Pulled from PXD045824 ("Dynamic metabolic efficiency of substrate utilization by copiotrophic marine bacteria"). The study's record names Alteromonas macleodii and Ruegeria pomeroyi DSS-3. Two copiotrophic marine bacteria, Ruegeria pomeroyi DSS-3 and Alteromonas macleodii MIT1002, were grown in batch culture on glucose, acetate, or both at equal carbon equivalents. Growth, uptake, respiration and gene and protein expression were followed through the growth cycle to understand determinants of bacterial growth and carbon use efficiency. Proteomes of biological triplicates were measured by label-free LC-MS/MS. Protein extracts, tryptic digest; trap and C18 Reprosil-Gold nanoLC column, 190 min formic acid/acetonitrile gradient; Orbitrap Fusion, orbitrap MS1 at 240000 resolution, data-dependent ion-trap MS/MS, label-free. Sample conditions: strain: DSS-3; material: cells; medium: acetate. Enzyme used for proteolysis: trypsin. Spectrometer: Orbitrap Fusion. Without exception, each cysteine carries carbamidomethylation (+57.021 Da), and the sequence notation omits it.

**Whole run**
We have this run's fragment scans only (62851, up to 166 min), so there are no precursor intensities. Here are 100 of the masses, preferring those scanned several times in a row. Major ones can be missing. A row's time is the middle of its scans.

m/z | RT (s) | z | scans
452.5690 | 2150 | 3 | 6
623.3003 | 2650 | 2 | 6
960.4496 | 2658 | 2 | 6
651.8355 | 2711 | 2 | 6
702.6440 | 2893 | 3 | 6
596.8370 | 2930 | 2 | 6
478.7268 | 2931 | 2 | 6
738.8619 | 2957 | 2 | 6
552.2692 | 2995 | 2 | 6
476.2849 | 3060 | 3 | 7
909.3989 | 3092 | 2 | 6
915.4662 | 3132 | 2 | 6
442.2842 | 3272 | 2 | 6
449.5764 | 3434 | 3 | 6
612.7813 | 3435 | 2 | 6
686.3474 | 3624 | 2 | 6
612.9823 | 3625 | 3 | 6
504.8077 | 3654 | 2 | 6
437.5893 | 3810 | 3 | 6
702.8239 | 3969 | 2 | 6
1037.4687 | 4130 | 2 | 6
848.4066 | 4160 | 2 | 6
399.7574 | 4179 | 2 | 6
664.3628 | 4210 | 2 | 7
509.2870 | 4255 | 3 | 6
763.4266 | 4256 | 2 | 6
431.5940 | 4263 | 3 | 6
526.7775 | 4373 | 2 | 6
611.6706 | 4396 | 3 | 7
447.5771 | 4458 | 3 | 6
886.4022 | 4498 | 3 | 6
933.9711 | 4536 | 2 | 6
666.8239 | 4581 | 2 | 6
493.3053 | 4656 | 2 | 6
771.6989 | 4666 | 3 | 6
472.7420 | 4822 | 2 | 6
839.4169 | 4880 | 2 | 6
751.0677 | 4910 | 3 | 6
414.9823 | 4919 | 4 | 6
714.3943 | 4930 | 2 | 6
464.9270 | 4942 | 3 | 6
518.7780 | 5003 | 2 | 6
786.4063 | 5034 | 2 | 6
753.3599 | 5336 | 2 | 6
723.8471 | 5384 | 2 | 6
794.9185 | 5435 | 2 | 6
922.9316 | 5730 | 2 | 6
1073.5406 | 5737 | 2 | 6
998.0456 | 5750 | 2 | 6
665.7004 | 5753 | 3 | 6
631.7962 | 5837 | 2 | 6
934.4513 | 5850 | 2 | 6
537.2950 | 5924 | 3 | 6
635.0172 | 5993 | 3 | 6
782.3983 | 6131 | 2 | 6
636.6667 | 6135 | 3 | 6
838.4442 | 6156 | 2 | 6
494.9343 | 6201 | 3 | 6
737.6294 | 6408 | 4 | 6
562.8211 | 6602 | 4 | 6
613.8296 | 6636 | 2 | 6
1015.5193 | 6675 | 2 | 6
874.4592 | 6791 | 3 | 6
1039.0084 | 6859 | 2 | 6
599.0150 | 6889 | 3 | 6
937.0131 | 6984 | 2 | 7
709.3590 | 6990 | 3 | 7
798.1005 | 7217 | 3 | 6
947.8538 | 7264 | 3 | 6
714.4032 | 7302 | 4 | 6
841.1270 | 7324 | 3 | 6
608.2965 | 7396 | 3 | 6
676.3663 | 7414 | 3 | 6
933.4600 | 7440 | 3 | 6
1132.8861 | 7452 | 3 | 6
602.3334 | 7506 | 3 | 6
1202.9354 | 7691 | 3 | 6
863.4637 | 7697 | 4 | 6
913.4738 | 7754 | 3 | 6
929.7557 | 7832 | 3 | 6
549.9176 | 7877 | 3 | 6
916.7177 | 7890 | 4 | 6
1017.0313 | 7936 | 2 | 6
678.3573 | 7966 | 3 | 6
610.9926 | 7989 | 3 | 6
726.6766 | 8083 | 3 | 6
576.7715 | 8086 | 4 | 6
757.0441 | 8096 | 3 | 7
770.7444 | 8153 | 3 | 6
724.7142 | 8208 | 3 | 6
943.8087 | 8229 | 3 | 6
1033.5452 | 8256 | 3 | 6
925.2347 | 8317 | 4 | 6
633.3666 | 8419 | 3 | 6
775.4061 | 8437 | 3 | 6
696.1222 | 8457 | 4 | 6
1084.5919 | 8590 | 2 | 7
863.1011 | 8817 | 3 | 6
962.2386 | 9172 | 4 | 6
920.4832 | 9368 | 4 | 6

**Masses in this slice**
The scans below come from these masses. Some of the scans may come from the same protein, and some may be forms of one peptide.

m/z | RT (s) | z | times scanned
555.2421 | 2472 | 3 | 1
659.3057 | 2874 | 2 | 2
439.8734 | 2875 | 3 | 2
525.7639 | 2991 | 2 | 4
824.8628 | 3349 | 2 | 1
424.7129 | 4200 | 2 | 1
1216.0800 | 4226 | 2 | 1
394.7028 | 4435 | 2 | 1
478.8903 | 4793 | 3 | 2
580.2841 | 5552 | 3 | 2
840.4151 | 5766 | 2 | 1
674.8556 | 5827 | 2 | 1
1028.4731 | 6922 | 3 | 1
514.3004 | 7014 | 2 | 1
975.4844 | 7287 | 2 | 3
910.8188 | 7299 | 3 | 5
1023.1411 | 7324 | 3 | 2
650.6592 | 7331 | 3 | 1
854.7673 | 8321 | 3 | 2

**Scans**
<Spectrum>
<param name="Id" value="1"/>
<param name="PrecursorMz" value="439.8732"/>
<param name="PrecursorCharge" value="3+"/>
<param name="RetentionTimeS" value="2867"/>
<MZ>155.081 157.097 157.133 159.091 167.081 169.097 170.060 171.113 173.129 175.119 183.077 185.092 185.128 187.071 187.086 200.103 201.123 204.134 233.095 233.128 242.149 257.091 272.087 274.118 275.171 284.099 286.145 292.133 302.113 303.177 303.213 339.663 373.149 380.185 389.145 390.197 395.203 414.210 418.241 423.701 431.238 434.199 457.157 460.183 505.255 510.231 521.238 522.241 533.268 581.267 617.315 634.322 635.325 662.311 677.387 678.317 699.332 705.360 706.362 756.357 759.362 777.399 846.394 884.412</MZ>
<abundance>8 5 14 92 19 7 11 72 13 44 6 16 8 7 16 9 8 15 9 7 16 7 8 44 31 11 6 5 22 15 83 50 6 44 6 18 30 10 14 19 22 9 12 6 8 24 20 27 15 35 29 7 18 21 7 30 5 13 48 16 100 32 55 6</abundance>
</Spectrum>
Explained peaks:
175.119  y1 +R
303.213  y2 +K
418.241  y3 +D
533.268  y4 +D
662.311  y5 +E
759.362  y6 +P
380.185  y6^2
846.394  y7 +S
423.701  y7^2
171.113  b2 +VA
434.199  p-NH3^3
157.097  int(SP-CO)
167.081  int(SP-H2O)
185.092  int(SP)
187.071  int(AD)
274.118  int(WS)
302.113  int(DW)
373.149  int(ADW)
389.145  int(DWS)
457.157  int(PEDD)
460.183  int(ADWS)
159.091  imm(W)
Proposed sequence: VADWSPEDDKR [0.99]

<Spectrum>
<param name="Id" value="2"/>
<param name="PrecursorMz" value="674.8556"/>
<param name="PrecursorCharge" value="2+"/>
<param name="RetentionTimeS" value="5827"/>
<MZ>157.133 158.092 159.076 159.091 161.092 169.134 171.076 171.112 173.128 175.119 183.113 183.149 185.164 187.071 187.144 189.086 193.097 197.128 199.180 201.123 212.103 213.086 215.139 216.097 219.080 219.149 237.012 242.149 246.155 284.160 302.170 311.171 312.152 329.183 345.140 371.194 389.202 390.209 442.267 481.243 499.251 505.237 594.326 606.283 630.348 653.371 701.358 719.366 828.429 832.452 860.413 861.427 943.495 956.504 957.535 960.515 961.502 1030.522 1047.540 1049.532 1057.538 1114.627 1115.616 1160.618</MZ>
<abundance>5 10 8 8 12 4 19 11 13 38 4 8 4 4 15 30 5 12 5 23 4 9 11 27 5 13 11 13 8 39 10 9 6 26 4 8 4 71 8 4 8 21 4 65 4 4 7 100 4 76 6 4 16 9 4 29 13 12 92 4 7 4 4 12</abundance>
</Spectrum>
Explained peaks:
175.119  y1 +R
246.155  y2 +A
390.209  y4 +SG
505.237  y5 +D
606.283  y6 +T
719.366  y7 +L
832.452  y8 +L
960.515  y9 +Q
1047.540  y10 +S
1160.618  y11 +I
189.086  b2 +ST
302.170  b3 +I
389.202  b4 +S
630.348  b6 +QL
158.092  y1-NH3
701.358  y7-H2O
1030.522  y10-NH3
171.076  b2-H2O
284.160  b3-H2O
371.194  b4-H2O
499.251  b5-H2O
161.092  a2
173.128  int(IS-CO)
183.113  int(IS-H2O)
187.144  int(TI-CO)
197.128  int(TI-H2O)
201.123  int(IS)
215.139  int(TI)
216.097  int(SQ)
242.149  int(QL)
311.171  int(ISQ-H2O)
329.183  int(ISQ)
442.267  int(ISQL)
Proposed sequence: STISQLLTDSGAR [0.99]

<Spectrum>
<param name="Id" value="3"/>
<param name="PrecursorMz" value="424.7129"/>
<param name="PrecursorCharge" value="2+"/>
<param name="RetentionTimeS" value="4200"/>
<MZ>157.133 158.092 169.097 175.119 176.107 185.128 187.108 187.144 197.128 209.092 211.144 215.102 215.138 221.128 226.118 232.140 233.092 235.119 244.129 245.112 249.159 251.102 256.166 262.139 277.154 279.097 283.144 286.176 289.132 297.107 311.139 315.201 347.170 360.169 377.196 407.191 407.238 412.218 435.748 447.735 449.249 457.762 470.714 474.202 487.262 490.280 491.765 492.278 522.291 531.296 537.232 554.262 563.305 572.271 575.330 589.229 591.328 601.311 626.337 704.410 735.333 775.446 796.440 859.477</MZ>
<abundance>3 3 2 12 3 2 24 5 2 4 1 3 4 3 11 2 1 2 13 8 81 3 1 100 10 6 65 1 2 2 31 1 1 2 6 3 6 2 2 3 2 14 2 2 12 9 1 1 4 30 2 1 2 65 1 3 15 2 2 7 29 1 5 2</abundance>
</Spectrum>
Explained peaks: none made
Proposed sequence: unidentified

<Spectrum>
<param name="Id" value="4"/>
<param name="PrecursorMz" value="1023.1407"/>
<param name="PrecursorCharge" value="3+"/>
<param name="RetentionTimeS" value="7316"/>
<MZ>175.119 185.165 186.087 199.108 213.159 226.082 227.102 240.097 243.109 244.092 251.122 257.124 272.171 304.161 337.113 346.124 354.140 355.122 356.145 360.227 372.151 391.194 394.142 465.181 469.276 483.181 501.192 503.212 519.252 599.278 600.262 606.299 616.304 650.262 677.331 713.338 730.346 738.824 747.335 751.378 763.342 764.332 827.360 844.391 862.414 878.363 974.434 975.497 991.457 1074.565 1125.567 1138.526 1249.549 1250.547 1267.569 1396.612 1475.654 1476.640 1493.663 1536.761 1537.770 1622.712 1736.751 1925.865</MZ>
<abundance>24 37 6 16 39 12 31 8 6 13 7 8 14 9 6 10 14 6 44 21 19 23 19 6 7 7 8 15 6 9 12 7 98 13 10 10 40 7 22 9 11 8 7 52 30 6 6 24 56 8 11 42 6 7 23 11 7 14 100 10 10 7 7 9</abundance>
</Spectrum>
Explained peaks:
175.119  y1 +R
304.161  y2 +E
391.194  y3 +S
519.252  y4 +Q
616.304  y5 +P
730.346  y6 +N
844.391  y7 +N
991.457  y8 +F
1138.526  y9 +F
1267.569  y10 +E
1396.612  y11 +E
1493.663  y12 +P
747.335  y12^2
1622.712  y13 +E
1736.751  y14 +N
213.159  b2 +VI
360.227  b3 +F
606.299  b5 +MD
677.331  b6 +A
862.414  b8 +GQ
975.497  b9 +I
1074.565  b10 +V
251.122  y4-H2O^2
599.278  y5-NH3
827.360  y7-NH3
974.434  y8-NH3
1249.549  y10-H2O
1250.547  y10-NH3
1475.654  y12-H2O
1476.640  y12-NH3
738.824  y12-NH3^2
185.165  a2
186.087  int(GQ)
199.108  int(EP-CO)
226.082  int(NE-H2O)
227.102  int(EP)
243.109  int(QN)
244.092  int(NE)
257.124  int(AGQ)
354.140  int(EQN-H2O)
356.145  int(EPE)
372.151  int(EQN)
394.142  int(FMD)
465.181  int(FMDA)
501.192  int(EQNE)
503.212  int(PEEF)
Proposed sequence: VIFMDAGQIVEQNEPEEFFNNPQSER [0.99]

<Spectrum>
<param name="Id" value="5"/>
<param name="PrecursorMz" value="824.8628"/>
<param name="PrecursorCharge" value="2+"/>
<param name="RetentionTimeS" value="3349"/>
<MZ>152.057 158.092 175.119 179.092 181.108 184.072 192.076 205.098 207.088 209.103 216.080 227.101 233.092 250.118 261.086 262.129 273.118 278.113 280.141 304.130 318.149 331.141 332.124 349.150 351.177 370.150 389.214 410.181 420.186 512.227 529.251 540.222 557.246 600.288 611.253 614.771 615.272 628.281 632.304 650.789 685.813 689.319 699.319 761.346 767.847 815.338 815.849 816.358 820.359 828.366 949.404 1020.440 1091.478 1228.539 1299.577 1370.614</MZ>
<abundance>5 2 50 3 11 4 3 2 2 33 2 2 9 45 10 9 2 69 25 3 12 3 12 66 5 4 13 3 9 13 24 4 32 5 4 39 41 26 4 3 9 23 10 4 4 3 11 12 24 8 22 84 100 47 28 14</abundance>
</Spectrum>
Explained peaks:
175.119  y1 +R
389.214  y3 +VD
632.304  y5 +NE
689.319  y6 +G
820.359  y7 +M
949.404  y8 +E
1020.440  y9 +A
1091.478  y10 +A
1228.539  y11 +H
614.771  y11^2
1299.577  y12 +A
1370.614  y13 +A
685.813  y13^2
278.113  b2 +NY
349.150  b3 +A
420.186  b4 +A
557.246  b5 +H
628.281  b6 +A
699.319  b7 +A
828.366  b8 +E
158.092  y1-NH3
273.118  y2-NH3
615.272  y5-NH3
261.086  b2-NH3
331.141  b3-H2O
332.124  b3-NH3
540.222  b5-NH3
611.253  b6-NH3
250.118  a2
529.251  a5
600.288  a6
815.849  p-NH3^2
181.108  int(AH-CO)
209.103  int(AH)
280.141  int(AAH)
351.177  int(AAHA)
Proposed sequence: NYAAHAAEMGNEVDR as its M+1 isotope [0.99]

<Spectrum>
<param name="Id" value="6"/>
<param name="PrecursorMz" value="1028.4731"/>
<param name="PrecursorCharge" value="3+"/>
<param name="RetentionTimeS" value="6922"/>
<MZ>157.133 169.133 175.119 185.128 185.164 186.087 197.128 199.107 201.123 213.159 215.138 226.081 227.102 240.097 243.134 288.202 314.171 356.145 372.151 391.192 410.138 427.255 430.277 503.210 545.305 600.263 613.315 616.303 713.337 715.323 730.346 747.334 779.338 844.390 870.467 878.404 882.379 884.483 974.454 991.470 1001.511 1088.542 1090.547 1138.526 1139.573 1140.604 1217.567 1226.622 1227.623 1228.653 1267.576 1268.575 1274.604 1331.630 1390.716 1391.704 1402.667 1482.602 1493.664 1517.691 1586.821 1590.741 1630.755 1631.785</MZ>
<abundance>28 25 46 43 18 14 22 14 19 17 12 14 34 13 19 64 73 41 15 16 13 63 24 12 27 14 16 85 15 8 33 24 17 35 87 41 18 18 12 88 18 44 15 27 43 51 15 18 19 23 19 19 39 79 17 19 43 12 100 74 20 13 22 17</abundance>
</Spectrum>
Compared with scan 4, this peptide measures about 16.00 Da heavier. The peaks in common include that scan's y3, y5, y6, y7, y9, y10, y12 and y12^2. Moved by the same mass: scan 4's b8 to 878.404, b10 to 1090.547.
Explained peaks:
175.119  y1 +R
391.192  y3 +SE
616.303  y5 +PQ
730.346  y6 +N
844.390  y7 +N
1138.526  y9 +FF
1267.576  y10 +E
1493.664  y12 +PE
747.334  y12^2
213.159  b2 +VI
878.404  b8
1090.547  b10 +IV
1590.741  b14
974.454  b9-NH3
185.164  a2
356.145  int(EPE)
372.151  int(EQN)
410.138  int(FM(+15.99)D)
503.210  int(PEEF)
1268.575  y10 13C
Proposed sequence: VIFM(+15.99)DAGQIVEQNEPEEFFNNPQSER [0.90]

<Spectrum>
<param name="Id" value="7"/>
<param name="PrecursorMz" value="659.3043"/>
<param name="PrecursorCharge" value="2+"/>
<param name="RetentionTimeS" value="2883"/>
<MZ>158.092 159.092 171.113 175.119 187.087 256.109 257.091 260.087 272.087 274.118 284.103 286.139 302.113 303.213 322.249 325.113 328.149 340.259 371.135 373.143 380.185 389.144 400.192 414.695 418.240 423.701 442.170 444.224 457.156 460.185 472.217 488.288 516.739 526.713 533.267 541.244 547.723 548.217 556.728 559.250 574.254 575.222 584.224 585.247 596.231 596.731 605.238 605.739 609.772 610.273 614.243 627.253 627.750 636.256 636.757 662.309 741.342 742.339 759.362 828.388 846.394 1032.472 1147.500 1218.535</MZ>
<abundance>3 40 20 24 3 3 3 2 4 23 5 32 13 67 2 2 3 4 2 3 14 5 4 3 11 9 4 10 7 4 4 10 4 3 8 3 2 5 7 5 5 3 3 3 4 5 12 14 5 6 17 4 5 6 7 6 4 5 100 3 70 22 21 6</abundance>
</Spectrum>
The same neutral mass as scan 1, at another charge and at about the same time. The peaks in common include that scan's y2, y3, y4, y5, y6, y6^2, y7 and y7^2.
Explained peaks:
175.119  y1 +R
303.213  y2 +K
418.240  y3 +D
533.267  y4 +D
662.309  y5 +E
759.362  y6 +P
380.185  y6^2
846.394  y7 +S
423.701  y7^2
1032.472  y8 +W
516.739  y8^2
1147.500  y9 +D
574.254  y9^2
1218.535  y10 +A
609.772  y10^2
171.113  b2 +VA
286.139  b3 +D
472.217  b4 +W
559.250  b5 +S
158.092  y1-NH3
742.339  y6-NH3
828.388  y7-H2O
414.695  y7-H2O^2
541.244  b5-H2O
444.224  a4
256.109  int(WS-H2O)
274.118  int(WS)
302.113  int(DW)
371.135  int(DWS-H2O)
389.144  int(DWS)
457.156  int(PEDD)
460.185  int(ADWS)
585.247  int(PEDDK)
159.092  imm(W)
610.273  y10^2 13C
Proposed sequence: VADWSPEDDKR [0.99]

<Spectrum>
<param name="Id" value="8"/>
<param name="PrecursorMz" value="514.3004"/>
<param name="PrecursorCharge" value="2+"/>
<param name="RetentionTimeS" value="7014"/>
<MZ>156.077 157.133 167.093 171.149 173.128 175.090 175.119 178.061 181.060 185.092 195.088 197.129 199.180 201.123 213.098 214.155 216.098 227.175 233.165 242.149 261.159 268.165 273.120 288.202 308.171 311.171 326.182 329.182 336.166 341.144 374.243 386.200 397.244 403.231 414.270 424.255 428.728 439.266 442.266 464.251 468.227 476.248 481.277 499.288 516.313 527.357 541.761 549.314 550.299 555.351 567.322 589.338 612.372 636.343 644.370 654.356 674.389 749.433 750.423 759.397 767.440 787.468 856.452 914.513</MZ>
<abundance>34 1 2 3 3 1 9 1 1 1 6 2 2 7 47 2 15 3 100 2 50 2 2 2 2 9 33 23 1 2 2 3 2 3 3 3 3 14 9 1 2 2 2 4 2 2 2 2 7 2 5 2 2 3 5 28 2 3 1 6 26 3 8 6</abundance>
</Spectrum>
Explained peaks:
156.077  y1 +H
213.098  y2 +G
326.182  y3 +L
439.266  y4 +I
567.322  y5 +Q
654.356  y6 +S
767.440  y7 +L
914.513  y8 +F
261.159  b2 +LF
374.243  b3 +L
589.338  b5 +SQ
195.088  y2-H2O
308.171  y3-H2O
550.299  y5-NH3
636.343  y6-H2O
749.433  y7-H2O
233.165  a2
173.128  int(LS-CO)
199.180  int(IL-CO)
201.123  int(LS)
214.155  int(QI-CO)
216.098  int(SQ)
227.175  int(IL)
242.149  int(QI)
311.171  int(LSQ-H2O)
329.182  int(LSQ)
442.266  int(LSQI)
476.248  int(FLSQ)
Proposed sequence: LFLSQILGH [0.99]
Probable co-eluting peptide: MASLATLPDQLLDR, charge 3, m/z 515.27; its peaks: y1 175.119, y3 403.231, y4 516.313, y5 644.370, y6 759.397, y7 856.452

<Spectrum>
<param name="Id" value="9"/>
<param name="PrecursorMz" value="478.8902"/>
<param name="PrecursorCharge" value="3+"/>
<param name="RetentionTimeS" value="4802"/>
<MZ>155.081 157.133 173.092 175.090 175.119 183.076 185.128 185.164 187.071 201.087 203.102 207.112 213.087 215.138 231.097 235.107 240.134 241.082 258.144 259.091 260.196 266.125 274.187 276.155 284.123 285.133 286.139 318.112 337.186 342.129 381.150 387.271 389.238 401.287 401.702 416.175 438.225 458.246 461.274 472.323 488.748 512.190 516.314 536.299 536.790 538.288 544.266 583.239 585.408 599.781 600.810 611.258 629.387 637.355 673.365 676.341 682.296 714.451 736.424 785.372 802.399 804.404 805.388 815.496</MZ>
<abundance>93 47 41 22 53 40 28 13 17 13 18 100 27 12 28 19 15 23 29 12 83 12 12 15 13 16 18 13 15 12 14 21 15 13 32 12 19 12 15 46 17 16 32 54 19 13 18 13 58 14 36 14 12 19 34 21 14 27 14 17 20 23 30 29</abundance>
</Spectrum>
Explained peaks:
276.155  y2 +EK
389.238  y3 +L
673.365  y5 +HF
337.186  y5^2
804.404  y6 +M
438.225  y7^2 +A
488.748  y8^2 +T
201.087  b2 +EA
258.144  y2-H2O
544.266  y9-H2O^2
183.076  b2-H2O
173.092  a2
416.175  int(MHF)
Proposed sequence: EAEETAMHFLEK [0.99]

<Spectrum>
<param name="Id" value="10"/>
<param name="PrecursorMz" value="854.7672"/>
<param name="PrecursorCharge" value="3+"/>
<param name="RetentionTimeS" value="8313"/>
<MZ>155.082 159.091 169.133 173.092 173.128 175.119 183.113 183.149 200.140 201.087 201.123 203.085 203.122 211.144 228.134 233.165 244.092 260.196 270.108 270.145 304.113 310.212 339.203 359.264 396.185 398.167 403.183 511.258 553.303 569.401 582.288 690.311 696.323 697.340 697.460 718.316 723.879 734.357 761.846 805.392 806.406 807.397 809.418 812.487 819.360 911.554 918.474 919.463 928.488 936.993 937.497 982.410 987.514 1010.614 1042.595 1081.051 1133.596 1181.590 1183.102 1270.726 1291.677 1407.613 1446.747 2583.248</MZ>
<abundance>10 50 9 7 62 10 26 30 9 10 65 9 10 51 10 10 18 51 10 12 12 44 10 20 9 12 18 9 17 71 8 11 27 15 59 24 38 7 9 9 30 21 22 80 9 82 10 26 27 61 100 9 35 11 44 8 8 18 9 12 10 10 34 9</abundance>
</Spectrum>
Explained peaks: none made
Proposed sequence: unassigned

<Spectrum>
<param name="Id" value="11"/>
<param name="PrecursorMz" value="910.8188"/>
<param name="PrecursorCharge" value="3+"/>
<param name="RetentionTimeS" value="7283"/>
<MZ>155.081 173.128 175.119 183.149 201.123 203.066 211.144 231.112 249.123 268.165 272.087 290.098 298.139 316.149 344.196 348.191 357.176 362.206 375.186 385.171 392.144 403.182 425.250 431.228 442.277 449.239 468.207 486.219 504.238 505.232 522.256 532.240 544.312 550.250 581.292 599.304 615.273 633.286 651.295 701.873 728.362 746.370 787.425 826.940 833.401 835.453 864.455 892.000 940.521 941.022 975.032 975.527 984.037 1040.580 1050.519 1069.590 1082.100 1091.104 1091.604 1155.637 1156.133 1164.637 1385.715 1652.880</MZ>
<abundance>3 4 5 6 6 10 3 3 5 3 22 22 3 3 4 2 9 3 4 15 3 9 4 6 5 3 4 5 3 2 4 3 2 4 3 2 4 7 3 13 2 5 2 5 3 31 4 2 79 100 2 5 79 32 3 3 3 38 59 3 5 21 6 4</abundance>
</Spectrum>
Explained peaks:
175.119  y1 +R
442.277  y4 +PIG
864.455  y8
1050.519  y10 +GE
701.873  y13^2 +PVR
835.453  y16^2 +PGI
892.000  y17^2 +I
940.521  y18^2 +P
984.037  y19^2 +S
1040.580  y20^2 +L
1091.104  y21^2 +T
1164.637  y22^2 +F
203.066  b2 +SD
290.098  b3 +S
403.182  b4 +L
550.250  b5 +F
651.295  b6 +T
425.250  y4-NH3
1385.715  y13-NH3
1652.880  y16-NH3
826.940  y16-NH3^2
975.032  y19-H2O^2
975.527  y19-NH3^2
1082.100  y21-H2O^2
1155.637  y22-H2O^2
1156.133  y22-NH3^2
272.087  b3-H2O
385.171  b4-H2O
532.240  b5-H2O
633.286  b6-H2O
746.370  b7-H2O
833.401  b8-H2O
375.186  a4
522.256  a5
155.081  int(PG)
173.128  int(SL-CO)
183.149  int(PI-CO)
201.123  int(SL)
211.144  int(PI)
231.112  int(FT-H2O)
249.123  int(FT)
268.165  int(IPG)
298.139  int(DSL-H2O)
316.149  int(DSL)
344.196  int(LFT-H2O)
348.191  int(SLF)
362.206  int(LFT)
431.228  int(YPIG)
449.239  int(SLFT)
941.022  y18^2 13C
1091.604  y21^2 13C
Proposed sequence: SDSLFTLSPIPGIPVRGESATYPIGR [0.99]

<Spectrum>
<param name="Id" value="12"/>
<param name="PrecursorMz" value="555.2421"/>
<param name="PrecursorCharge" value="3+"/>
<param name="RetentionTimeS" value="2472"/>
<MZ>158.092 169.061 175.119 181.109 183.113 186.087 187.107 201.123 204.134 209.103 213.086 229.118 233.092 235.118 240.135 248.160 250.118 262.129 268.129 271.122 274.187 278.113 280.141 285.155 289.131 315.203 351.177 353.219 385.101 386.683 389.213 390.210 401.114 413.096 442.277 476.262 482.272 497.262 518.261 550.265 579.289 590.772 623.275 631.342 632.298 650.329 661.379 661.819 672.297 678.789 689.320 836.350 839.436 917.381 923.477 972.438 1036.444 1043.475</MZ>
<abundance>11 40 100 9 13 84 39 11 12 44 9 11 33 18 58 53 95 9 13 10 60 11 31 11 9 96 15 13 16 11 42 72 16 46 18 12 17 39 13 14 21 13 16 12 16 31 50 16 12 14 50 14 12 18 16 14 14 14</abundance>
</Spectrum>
Explained peaks:
175.119  y1 +R
389.213  y3 +VD
518.261  y4 +E
632.298  y5 +N
689.320  y6 +G
836.350  y7 +M(+15.99)
1036.444  y9 +AE
278.113  b2 +NY
158.092  y1-NH3
672.297  y6-NH3
972.438  y9-CH4SO
1043.475  y10-CH4SO
678.789  b13-H2O^2
250.118  a2
280.141  int(AAH)
351.177  int(AAHA)
Proposed sequence: NYAAHAAEM(+15.99)GNEVDR [0.99]

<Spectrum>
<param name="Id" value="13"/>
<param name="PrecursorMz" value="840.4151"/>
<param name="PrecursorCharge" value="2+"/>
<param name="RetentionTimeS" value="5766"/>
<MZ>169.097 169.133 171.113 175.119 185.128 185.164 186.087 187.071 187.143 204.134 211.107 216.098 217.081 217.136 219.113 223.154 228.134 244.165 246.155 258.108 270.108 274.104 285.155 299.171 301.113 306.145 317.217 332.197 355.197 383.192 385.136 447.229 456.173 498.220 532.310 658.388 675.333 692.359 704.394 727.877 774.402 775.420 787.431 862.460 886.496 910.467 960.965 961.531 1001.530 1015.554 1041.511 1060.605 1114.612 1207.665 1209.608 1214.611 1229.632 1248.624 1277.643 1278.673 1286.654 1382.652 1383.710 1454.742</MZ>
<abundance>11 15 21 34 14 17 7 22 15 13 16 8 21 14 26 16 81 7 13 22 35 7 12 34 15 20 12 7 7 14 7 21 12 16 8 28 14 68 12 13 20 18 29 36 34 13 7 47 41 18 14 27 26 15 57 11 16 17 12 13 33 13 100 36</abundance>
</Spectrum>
Explained peaks:
175.119  y1 +R
910.467  y7
1041.511  y8 +M
1209.608  y10 +PA
171.113  b2 +VA
299.171  b3 +Q
447.229  y7-NH3^2
Proposed sequence: VAQGDPAMFLNYPTR [0.90]
Probable co-eluting peptide: SEGEAFVVSAATSQLGK, charge 2, m/z 840.92; its peaks: y2 204.134, b2 217.081, b3 274.104, y3 317.217, y5 532.310, y7 704.394, y9 862.460, y10 961.531, y11 1060.605, y12 1207.665

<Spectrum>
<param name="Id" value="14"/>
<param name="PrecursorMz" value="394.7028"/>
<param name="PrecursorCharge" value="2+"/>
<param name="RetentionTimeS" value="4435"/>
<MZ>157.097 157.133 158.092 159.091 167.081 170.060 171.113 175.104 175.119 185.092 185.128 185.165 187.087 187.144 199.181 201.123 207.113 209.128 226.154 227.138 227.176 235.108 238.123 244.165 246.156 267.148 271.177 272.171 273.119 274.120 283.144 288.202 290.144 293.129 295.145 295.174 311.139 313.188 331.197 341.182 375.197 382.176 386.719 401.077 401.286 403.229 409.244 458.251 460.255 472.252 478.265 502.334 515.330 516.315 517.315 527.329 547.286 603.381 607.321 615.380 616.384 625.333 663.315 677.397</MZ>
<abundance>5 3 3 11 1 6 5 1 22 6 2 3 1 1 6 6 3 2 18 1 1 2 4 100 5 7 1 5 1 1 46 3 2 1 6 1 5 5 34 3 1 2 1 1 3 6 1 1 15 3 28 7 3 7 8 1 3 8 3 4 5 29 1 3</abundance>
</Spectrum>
Explained peaks: none made
Proposed sequence: not identified

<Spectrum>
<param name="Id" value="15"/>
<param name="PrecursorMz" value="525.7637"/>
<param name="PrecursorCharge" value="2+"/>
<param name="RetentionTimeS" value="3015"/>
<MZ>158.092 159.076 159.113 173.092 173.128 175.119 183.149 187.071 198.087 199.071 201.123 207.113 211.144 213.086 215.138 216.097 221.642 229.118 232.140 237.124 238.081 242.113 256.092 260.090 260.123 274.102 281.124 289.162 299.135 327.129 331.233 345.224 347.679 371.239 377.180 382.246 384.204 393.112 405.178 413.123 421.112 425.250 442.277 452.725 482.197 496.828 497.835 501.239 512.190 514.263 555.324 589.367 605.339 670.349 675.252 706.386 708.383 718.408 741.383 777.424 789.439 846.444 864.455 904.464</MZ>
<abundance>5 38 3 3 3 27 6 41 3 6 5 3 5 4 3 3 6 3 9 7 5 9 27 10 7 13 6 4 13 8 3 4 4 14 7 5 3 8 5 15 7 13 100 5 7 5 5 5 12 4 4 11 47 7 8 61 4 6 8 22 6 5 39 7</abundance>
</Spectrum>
Relative to scan 11, this peptide measures about 1679.92 Da lighter. The peaks in common include that scan's y1, y4 and y8.
Explained peaks:
175.119  y1 +R
232.140  y2 +G
345.224  y3 +I
442.277  y4 +P
605.339  y5 +Y
706.386  y6 +T
777.424  y7 +A
864.455  y8 +S
187.071  b2 +GE
274.102  b3 +S
158.092  y1-NH3
425.250  y4-NH3
846.444  y8-H2O
256.092  b3-H2O
327.129  b4-H2O
159.076  a2
173.092  int(AT)
183.149  int(PI-CO)
211.144  int(PI)
242.113  int(SAT-H2O)
260.123  int(SAT)
Proposed sequence: GESATYPIGR [0.99]

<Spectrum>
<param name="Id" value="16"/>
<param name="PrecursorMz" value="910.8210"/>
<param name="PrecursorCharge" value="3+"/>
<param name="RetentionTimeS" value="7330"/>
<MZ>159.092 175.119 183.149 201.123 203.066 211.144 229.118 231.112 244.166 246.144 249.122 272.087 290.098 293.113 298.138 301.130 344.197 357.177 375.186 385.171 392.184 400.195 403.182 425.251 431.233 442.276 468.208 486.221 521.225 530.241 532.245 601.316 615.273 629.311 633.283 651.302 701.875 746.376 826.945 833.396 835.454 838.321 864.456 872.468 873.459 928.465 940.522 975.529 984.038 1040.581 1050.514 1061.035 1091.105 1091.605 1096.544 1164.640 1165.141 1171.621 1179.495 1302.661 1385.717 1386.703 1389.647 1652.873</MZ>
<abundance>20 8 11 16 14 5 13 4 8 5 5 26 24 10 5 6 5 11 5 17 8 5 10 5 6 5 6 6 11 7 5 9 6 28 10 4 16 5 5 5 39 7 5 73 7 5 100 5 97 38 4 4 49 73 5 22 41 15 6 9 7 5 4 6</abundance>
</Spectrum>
Same precursor as scan 11. Shared peaks include that scan's y10, y13^2, y16^2, y18^2, y19^2, y20^2, y21^2 and y22^2.
Explained peaks:
175.119  y1 +R
442.276  y4 +PIG
864.456  y8
1050.514  y10 +GE
701.875  y13^2 +PVR
835.454  y16^2 +PGI
940.522  y18^2 +PI
984.038  y19^2 +S
1040.581  y20^2 +L
1091.105  y21^2 +T
1164.640  y22^2 +F
203.066  b2 +SD
290.098  b3 +S
403.182  b4 +L
651.302  b6 +FT
425.251  y4-NH3
1385.717  y13-NH3
1652.873  y16-NH3
826.945  y16-NH3^2
975.529  y19-NH3^2
272.087  b3-H2O
385.171  b4-H2O
532.245  b5-H2O
633.283  b6-H2O
746.376  b7-H2O
833.396  b8-H2O
375.186  a4
183.149  int(PI-CO)
201.123  int(SL)
211.144  int(PI)
231.112  int(FT-H2O)
249.122  int(FT)
1091.605  y21^2 13C
1165.141  y22^2 13C
Proposed sequence: SDSLFTLSPIPGIPVRGESATYPIGR [0.99]

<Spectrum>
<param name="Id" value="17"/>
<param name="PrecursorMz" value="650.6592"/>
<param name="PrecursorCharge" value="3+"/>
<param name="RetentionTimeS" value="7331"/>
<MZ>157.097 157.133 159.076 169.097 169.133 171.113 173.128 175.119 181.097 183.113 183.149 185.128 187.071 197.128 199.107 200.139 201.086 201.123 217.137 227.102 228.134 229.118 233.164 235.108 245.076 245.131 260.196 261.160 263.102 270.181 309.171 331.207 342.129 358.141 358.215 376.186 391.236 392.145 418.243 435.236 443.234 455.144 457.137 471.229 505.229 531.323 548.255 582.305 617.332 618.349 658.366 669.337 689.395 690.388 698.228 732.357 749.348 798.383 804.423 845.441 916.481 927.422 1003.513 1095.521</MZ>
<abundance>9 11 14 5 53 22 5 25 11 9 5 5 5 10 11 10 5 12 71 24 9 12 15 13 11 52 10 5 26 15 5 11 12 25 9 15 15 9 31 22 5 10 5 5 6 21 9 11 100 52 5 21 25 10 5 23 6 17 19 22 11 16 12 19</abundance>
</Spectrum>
Explained peaks:
260.196  y2 +IK
391.236  y3 +M
617.332  y5 +PE
309.171  y5^2
732.357  y6 +D
845.441  y7 +L
916.481  y8 +A
1003.513  y9 +S
245.131  b2 +IM
358.215  b3 +L
749.348  b6 +FDE
217.137  a2
342.129  int(DEP)
358.141  int(PEM)
376.186  int(LFD)
392.145  int(FDE)
471.229  int(PEMI)
505.229  int(LFDE)
Proposed sequence: IMLFDEPTSALDPEMIK [0.99]
Probable co-eluting peptide: GVLMQVLDPAEESFPYR, charge 3, m/z 650.99; its peaks: b2 157.097, y1 175.119, b3 270.181, y3 435.236, y4 582.305, y5 669.337, y7 927.422

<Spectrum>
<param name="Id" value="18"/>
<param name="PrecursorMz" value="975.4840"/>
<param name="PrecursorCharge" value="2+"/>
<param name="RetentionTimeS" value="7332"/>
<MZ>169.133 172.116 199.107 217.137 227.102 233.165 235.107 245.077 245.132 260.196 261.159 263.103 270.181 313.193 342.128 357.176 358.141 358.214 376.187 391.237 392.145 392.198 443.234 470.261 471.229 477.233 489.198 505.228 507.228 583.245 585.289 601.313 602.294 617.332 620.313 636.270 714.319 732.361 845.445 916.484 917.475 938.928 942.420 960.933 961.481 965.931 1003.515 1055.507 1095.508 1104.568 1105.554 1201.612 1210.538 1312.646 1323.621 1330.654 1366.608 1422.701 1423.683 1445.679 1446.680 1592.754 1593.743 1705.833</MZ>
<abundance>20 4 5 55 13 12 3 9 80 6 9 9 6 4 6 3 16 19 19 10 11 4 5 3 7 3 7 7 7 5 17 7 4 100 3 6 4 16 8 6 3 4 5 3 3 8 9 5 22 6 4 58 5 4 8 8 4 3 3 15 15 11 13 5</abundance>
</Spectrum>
Same neutral mass as scan 17, at another charge and at about the same time. The peaks in common include scan 17's b3, y2, y3, y5, y6, y7, y8 and y9.
Explained peaks:
260.196  y2 +IK
391.237  y3 +M
617.332  y5 +PE
732.361  y6 +D
845.445  y7 +L
916.484  y8 +A
1003.515  y9 +S
1104.568  y10 +T
1201.612  y11 +P
601.313  y11^2
1330.654  y12 +E
1445.679  y13 +D
1592.754  y14 +F
1705.833  y15 +L
245.132  b2 +IM
358.214  b3 +L
620.313  b5 +FD
1312.646  y12-H2O
602.294  b5-H2O
217.137  a2
199.107  int(PT)
227.102  int(EP)
233.165  int(LF-CO)
235.107  int(FD-CO)
245.077  int(DE)
261.159  int(LF)
263.103  int(FD)
342.128  int(DEP)
357.176  int(PTSA)
358.141  int(PEM)
376.187  int(LFD)
392.145  int(FDE)
392.198  int(MLF)
470.261  int(PTSAL)
471.229  int(PEMI)
489.198  int(FDEP)
505.228  int(LFDE)
507.228  int(MLFD)
585.289  int(PTSALD)
1446.680  y13 13C
Proposed sequence: IMLFDEPTSALDPEMIK [0.99]
Probable co-eluting peptide: GVLMQVLDPAEESFPYR, charge 2, m/z 975.98; its peaks: b3 270.181, y9 1095.508, y10 1210.538, y11 1323.621

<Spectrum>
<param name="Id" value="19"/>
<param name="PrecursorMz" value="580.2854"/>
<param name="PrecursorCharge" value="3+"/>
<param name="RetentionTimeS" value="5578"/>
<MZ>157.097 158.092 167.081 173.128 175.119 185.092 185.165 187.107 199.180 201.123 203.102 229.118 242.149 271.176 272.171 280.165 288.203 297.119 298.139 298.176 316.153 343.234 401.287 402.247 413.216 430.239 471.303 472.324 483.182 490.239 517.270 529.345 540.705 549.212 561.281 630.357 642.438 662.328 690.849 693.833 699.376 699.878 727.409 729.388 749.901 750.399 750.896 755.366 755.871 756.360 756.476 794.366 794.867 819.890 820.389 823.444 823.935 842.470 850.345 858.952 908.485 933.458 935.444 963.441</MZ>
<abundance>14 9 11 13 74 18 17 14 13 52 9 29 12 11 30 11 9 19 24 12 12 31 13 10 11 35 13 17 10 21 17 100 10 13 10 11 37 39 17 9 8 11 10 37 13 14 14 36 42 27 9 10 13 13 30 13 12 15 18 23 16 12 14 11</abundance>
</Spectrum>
Explained peaks: none made
Proposed sequence: none found

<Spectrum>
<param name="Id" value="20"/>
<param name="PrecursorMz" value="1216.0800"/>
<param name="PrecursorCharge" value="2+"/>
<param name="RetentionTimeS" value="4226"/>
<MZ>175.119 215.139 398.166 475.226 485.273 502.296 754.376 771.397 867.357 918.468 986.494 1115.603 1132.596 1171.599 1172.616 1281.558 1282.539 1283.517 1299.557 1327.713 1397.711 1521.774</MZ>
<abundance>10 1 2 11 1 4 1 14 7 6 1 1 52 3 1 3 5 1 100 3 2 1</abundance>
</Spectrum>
Explained peaks:
175.119  y1 +R
1299.557  y10
1132.596  b10
1281.558  y10-H2O
1282.539  y10-NH3
Proposed sequence: LYVTDDIAIQDWELSESFMR [0.60]; something else [0.40]

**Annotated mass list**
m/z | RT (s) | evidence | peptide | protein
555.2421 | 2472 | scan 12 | NYAAHAAEM(+15.99)GNEVDR | Fumarylacetoacetate hydrolase family protein (Q5LM73)
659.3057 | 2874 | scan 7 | VADWSPEDDKR | Fumarylacetoacetate hydrolase family protein (Q5LM73)
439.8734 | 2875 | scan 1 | VADWSPEDDKR | Fumarylacetoacetate hydrolase family protein (Q5LM73)
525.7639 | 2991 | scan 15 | GESATYPIGR | Fumarylacetoacetate hydrolase family protein (Q5LM73)
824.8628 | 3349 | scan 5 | NYAAHAAEMGNEVDR as its M+1 isotope | Fumarylacetoacetate hydrolase family protein (Q5LM73)
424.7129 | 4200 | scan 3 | not assigned | -
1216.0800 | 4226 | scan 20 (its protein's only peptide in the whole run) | LYVTDDIAIQDWELSESFMR (uncertain) | Peptidyl-tRNA hydrolase domain protein (Q5LWS3), if the peptide is right (rests on one peptide)
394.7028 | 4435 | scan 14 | not assigned | -
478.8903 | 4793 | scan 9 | EAEETAMHFLEK | Glutamate/glutamine/aspartate/asparagine ABC transporter, ATP-binding protein (Q5LW21)
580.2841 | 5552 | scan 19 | not assigned | -
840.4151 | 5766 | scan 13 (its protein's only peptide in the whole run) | VAQGDPAMFLNYPTR | Transcriptional regulator, GntR family (Q5LSS6) (rests on one peptide)
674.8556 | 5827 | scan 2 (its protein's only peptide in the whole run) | STISQLLTDSGAR | DNA binding protein, putative (Q5LTH5) (rests on one peptide)
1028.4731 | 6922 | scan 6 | VIFM(+15.99)DAGQIVEQNEPEEFFNNPQSER | Glutamate/glutamine/aspartate/asparagine ABC transporter, ATP-binding protein (Q5LW21)
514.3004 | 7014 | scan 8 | LFLSQILGH | Glutamate/glutamine/aspartate/asparagine ABC transporter, ATP-binding protein (Q5LW21)
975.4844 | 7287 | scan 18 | IMLFDEPTSALDPEMIK | Glutamate/glutamine/aspartate/asparagine ABC transporter, ATP-binding protein (Q5LW21)
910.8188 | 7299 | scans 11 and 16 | SDSLFTLSPIPGIPVRGESATYPIGR | Fumarylacetoacetate hydrolase family protein (Q5LM73)
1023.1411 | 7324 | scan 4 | VIFMDAGQIVEQNEPEEFFNNPQSER | Glutamate/glutamine/aspartate/asparagine ABC transporter, ATP-binding protein (Q5LW21)
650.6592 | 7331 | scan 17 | IMLFDEPTSALDPEMIK | Glutamate/glutamine/aspartate/asparagine ABC transporter, ATP-binding protein (Q5LW21)
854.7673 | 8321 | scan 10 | not assigned | -

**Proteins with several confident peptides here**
- Scans 1, 5, 7, 11, 12, 15 and 16: 4 peptides of Fumarylacetoacetate hydrolase family protein (SPO3691, Q5LM73). These scans cover residues 2-27, 34-48 and 146-156 of its 232 residues.
- Scans 4, 6, 8, 9, 17 and 18: 4 peptides of Glutamate/glutamine/aspartate/asparagine ABC transporter, ATP-binding protein (SPO0522, Q5LW21). These scans cover residues 133-144, 178-194, 227-252 and 255-263 of its 263 residues.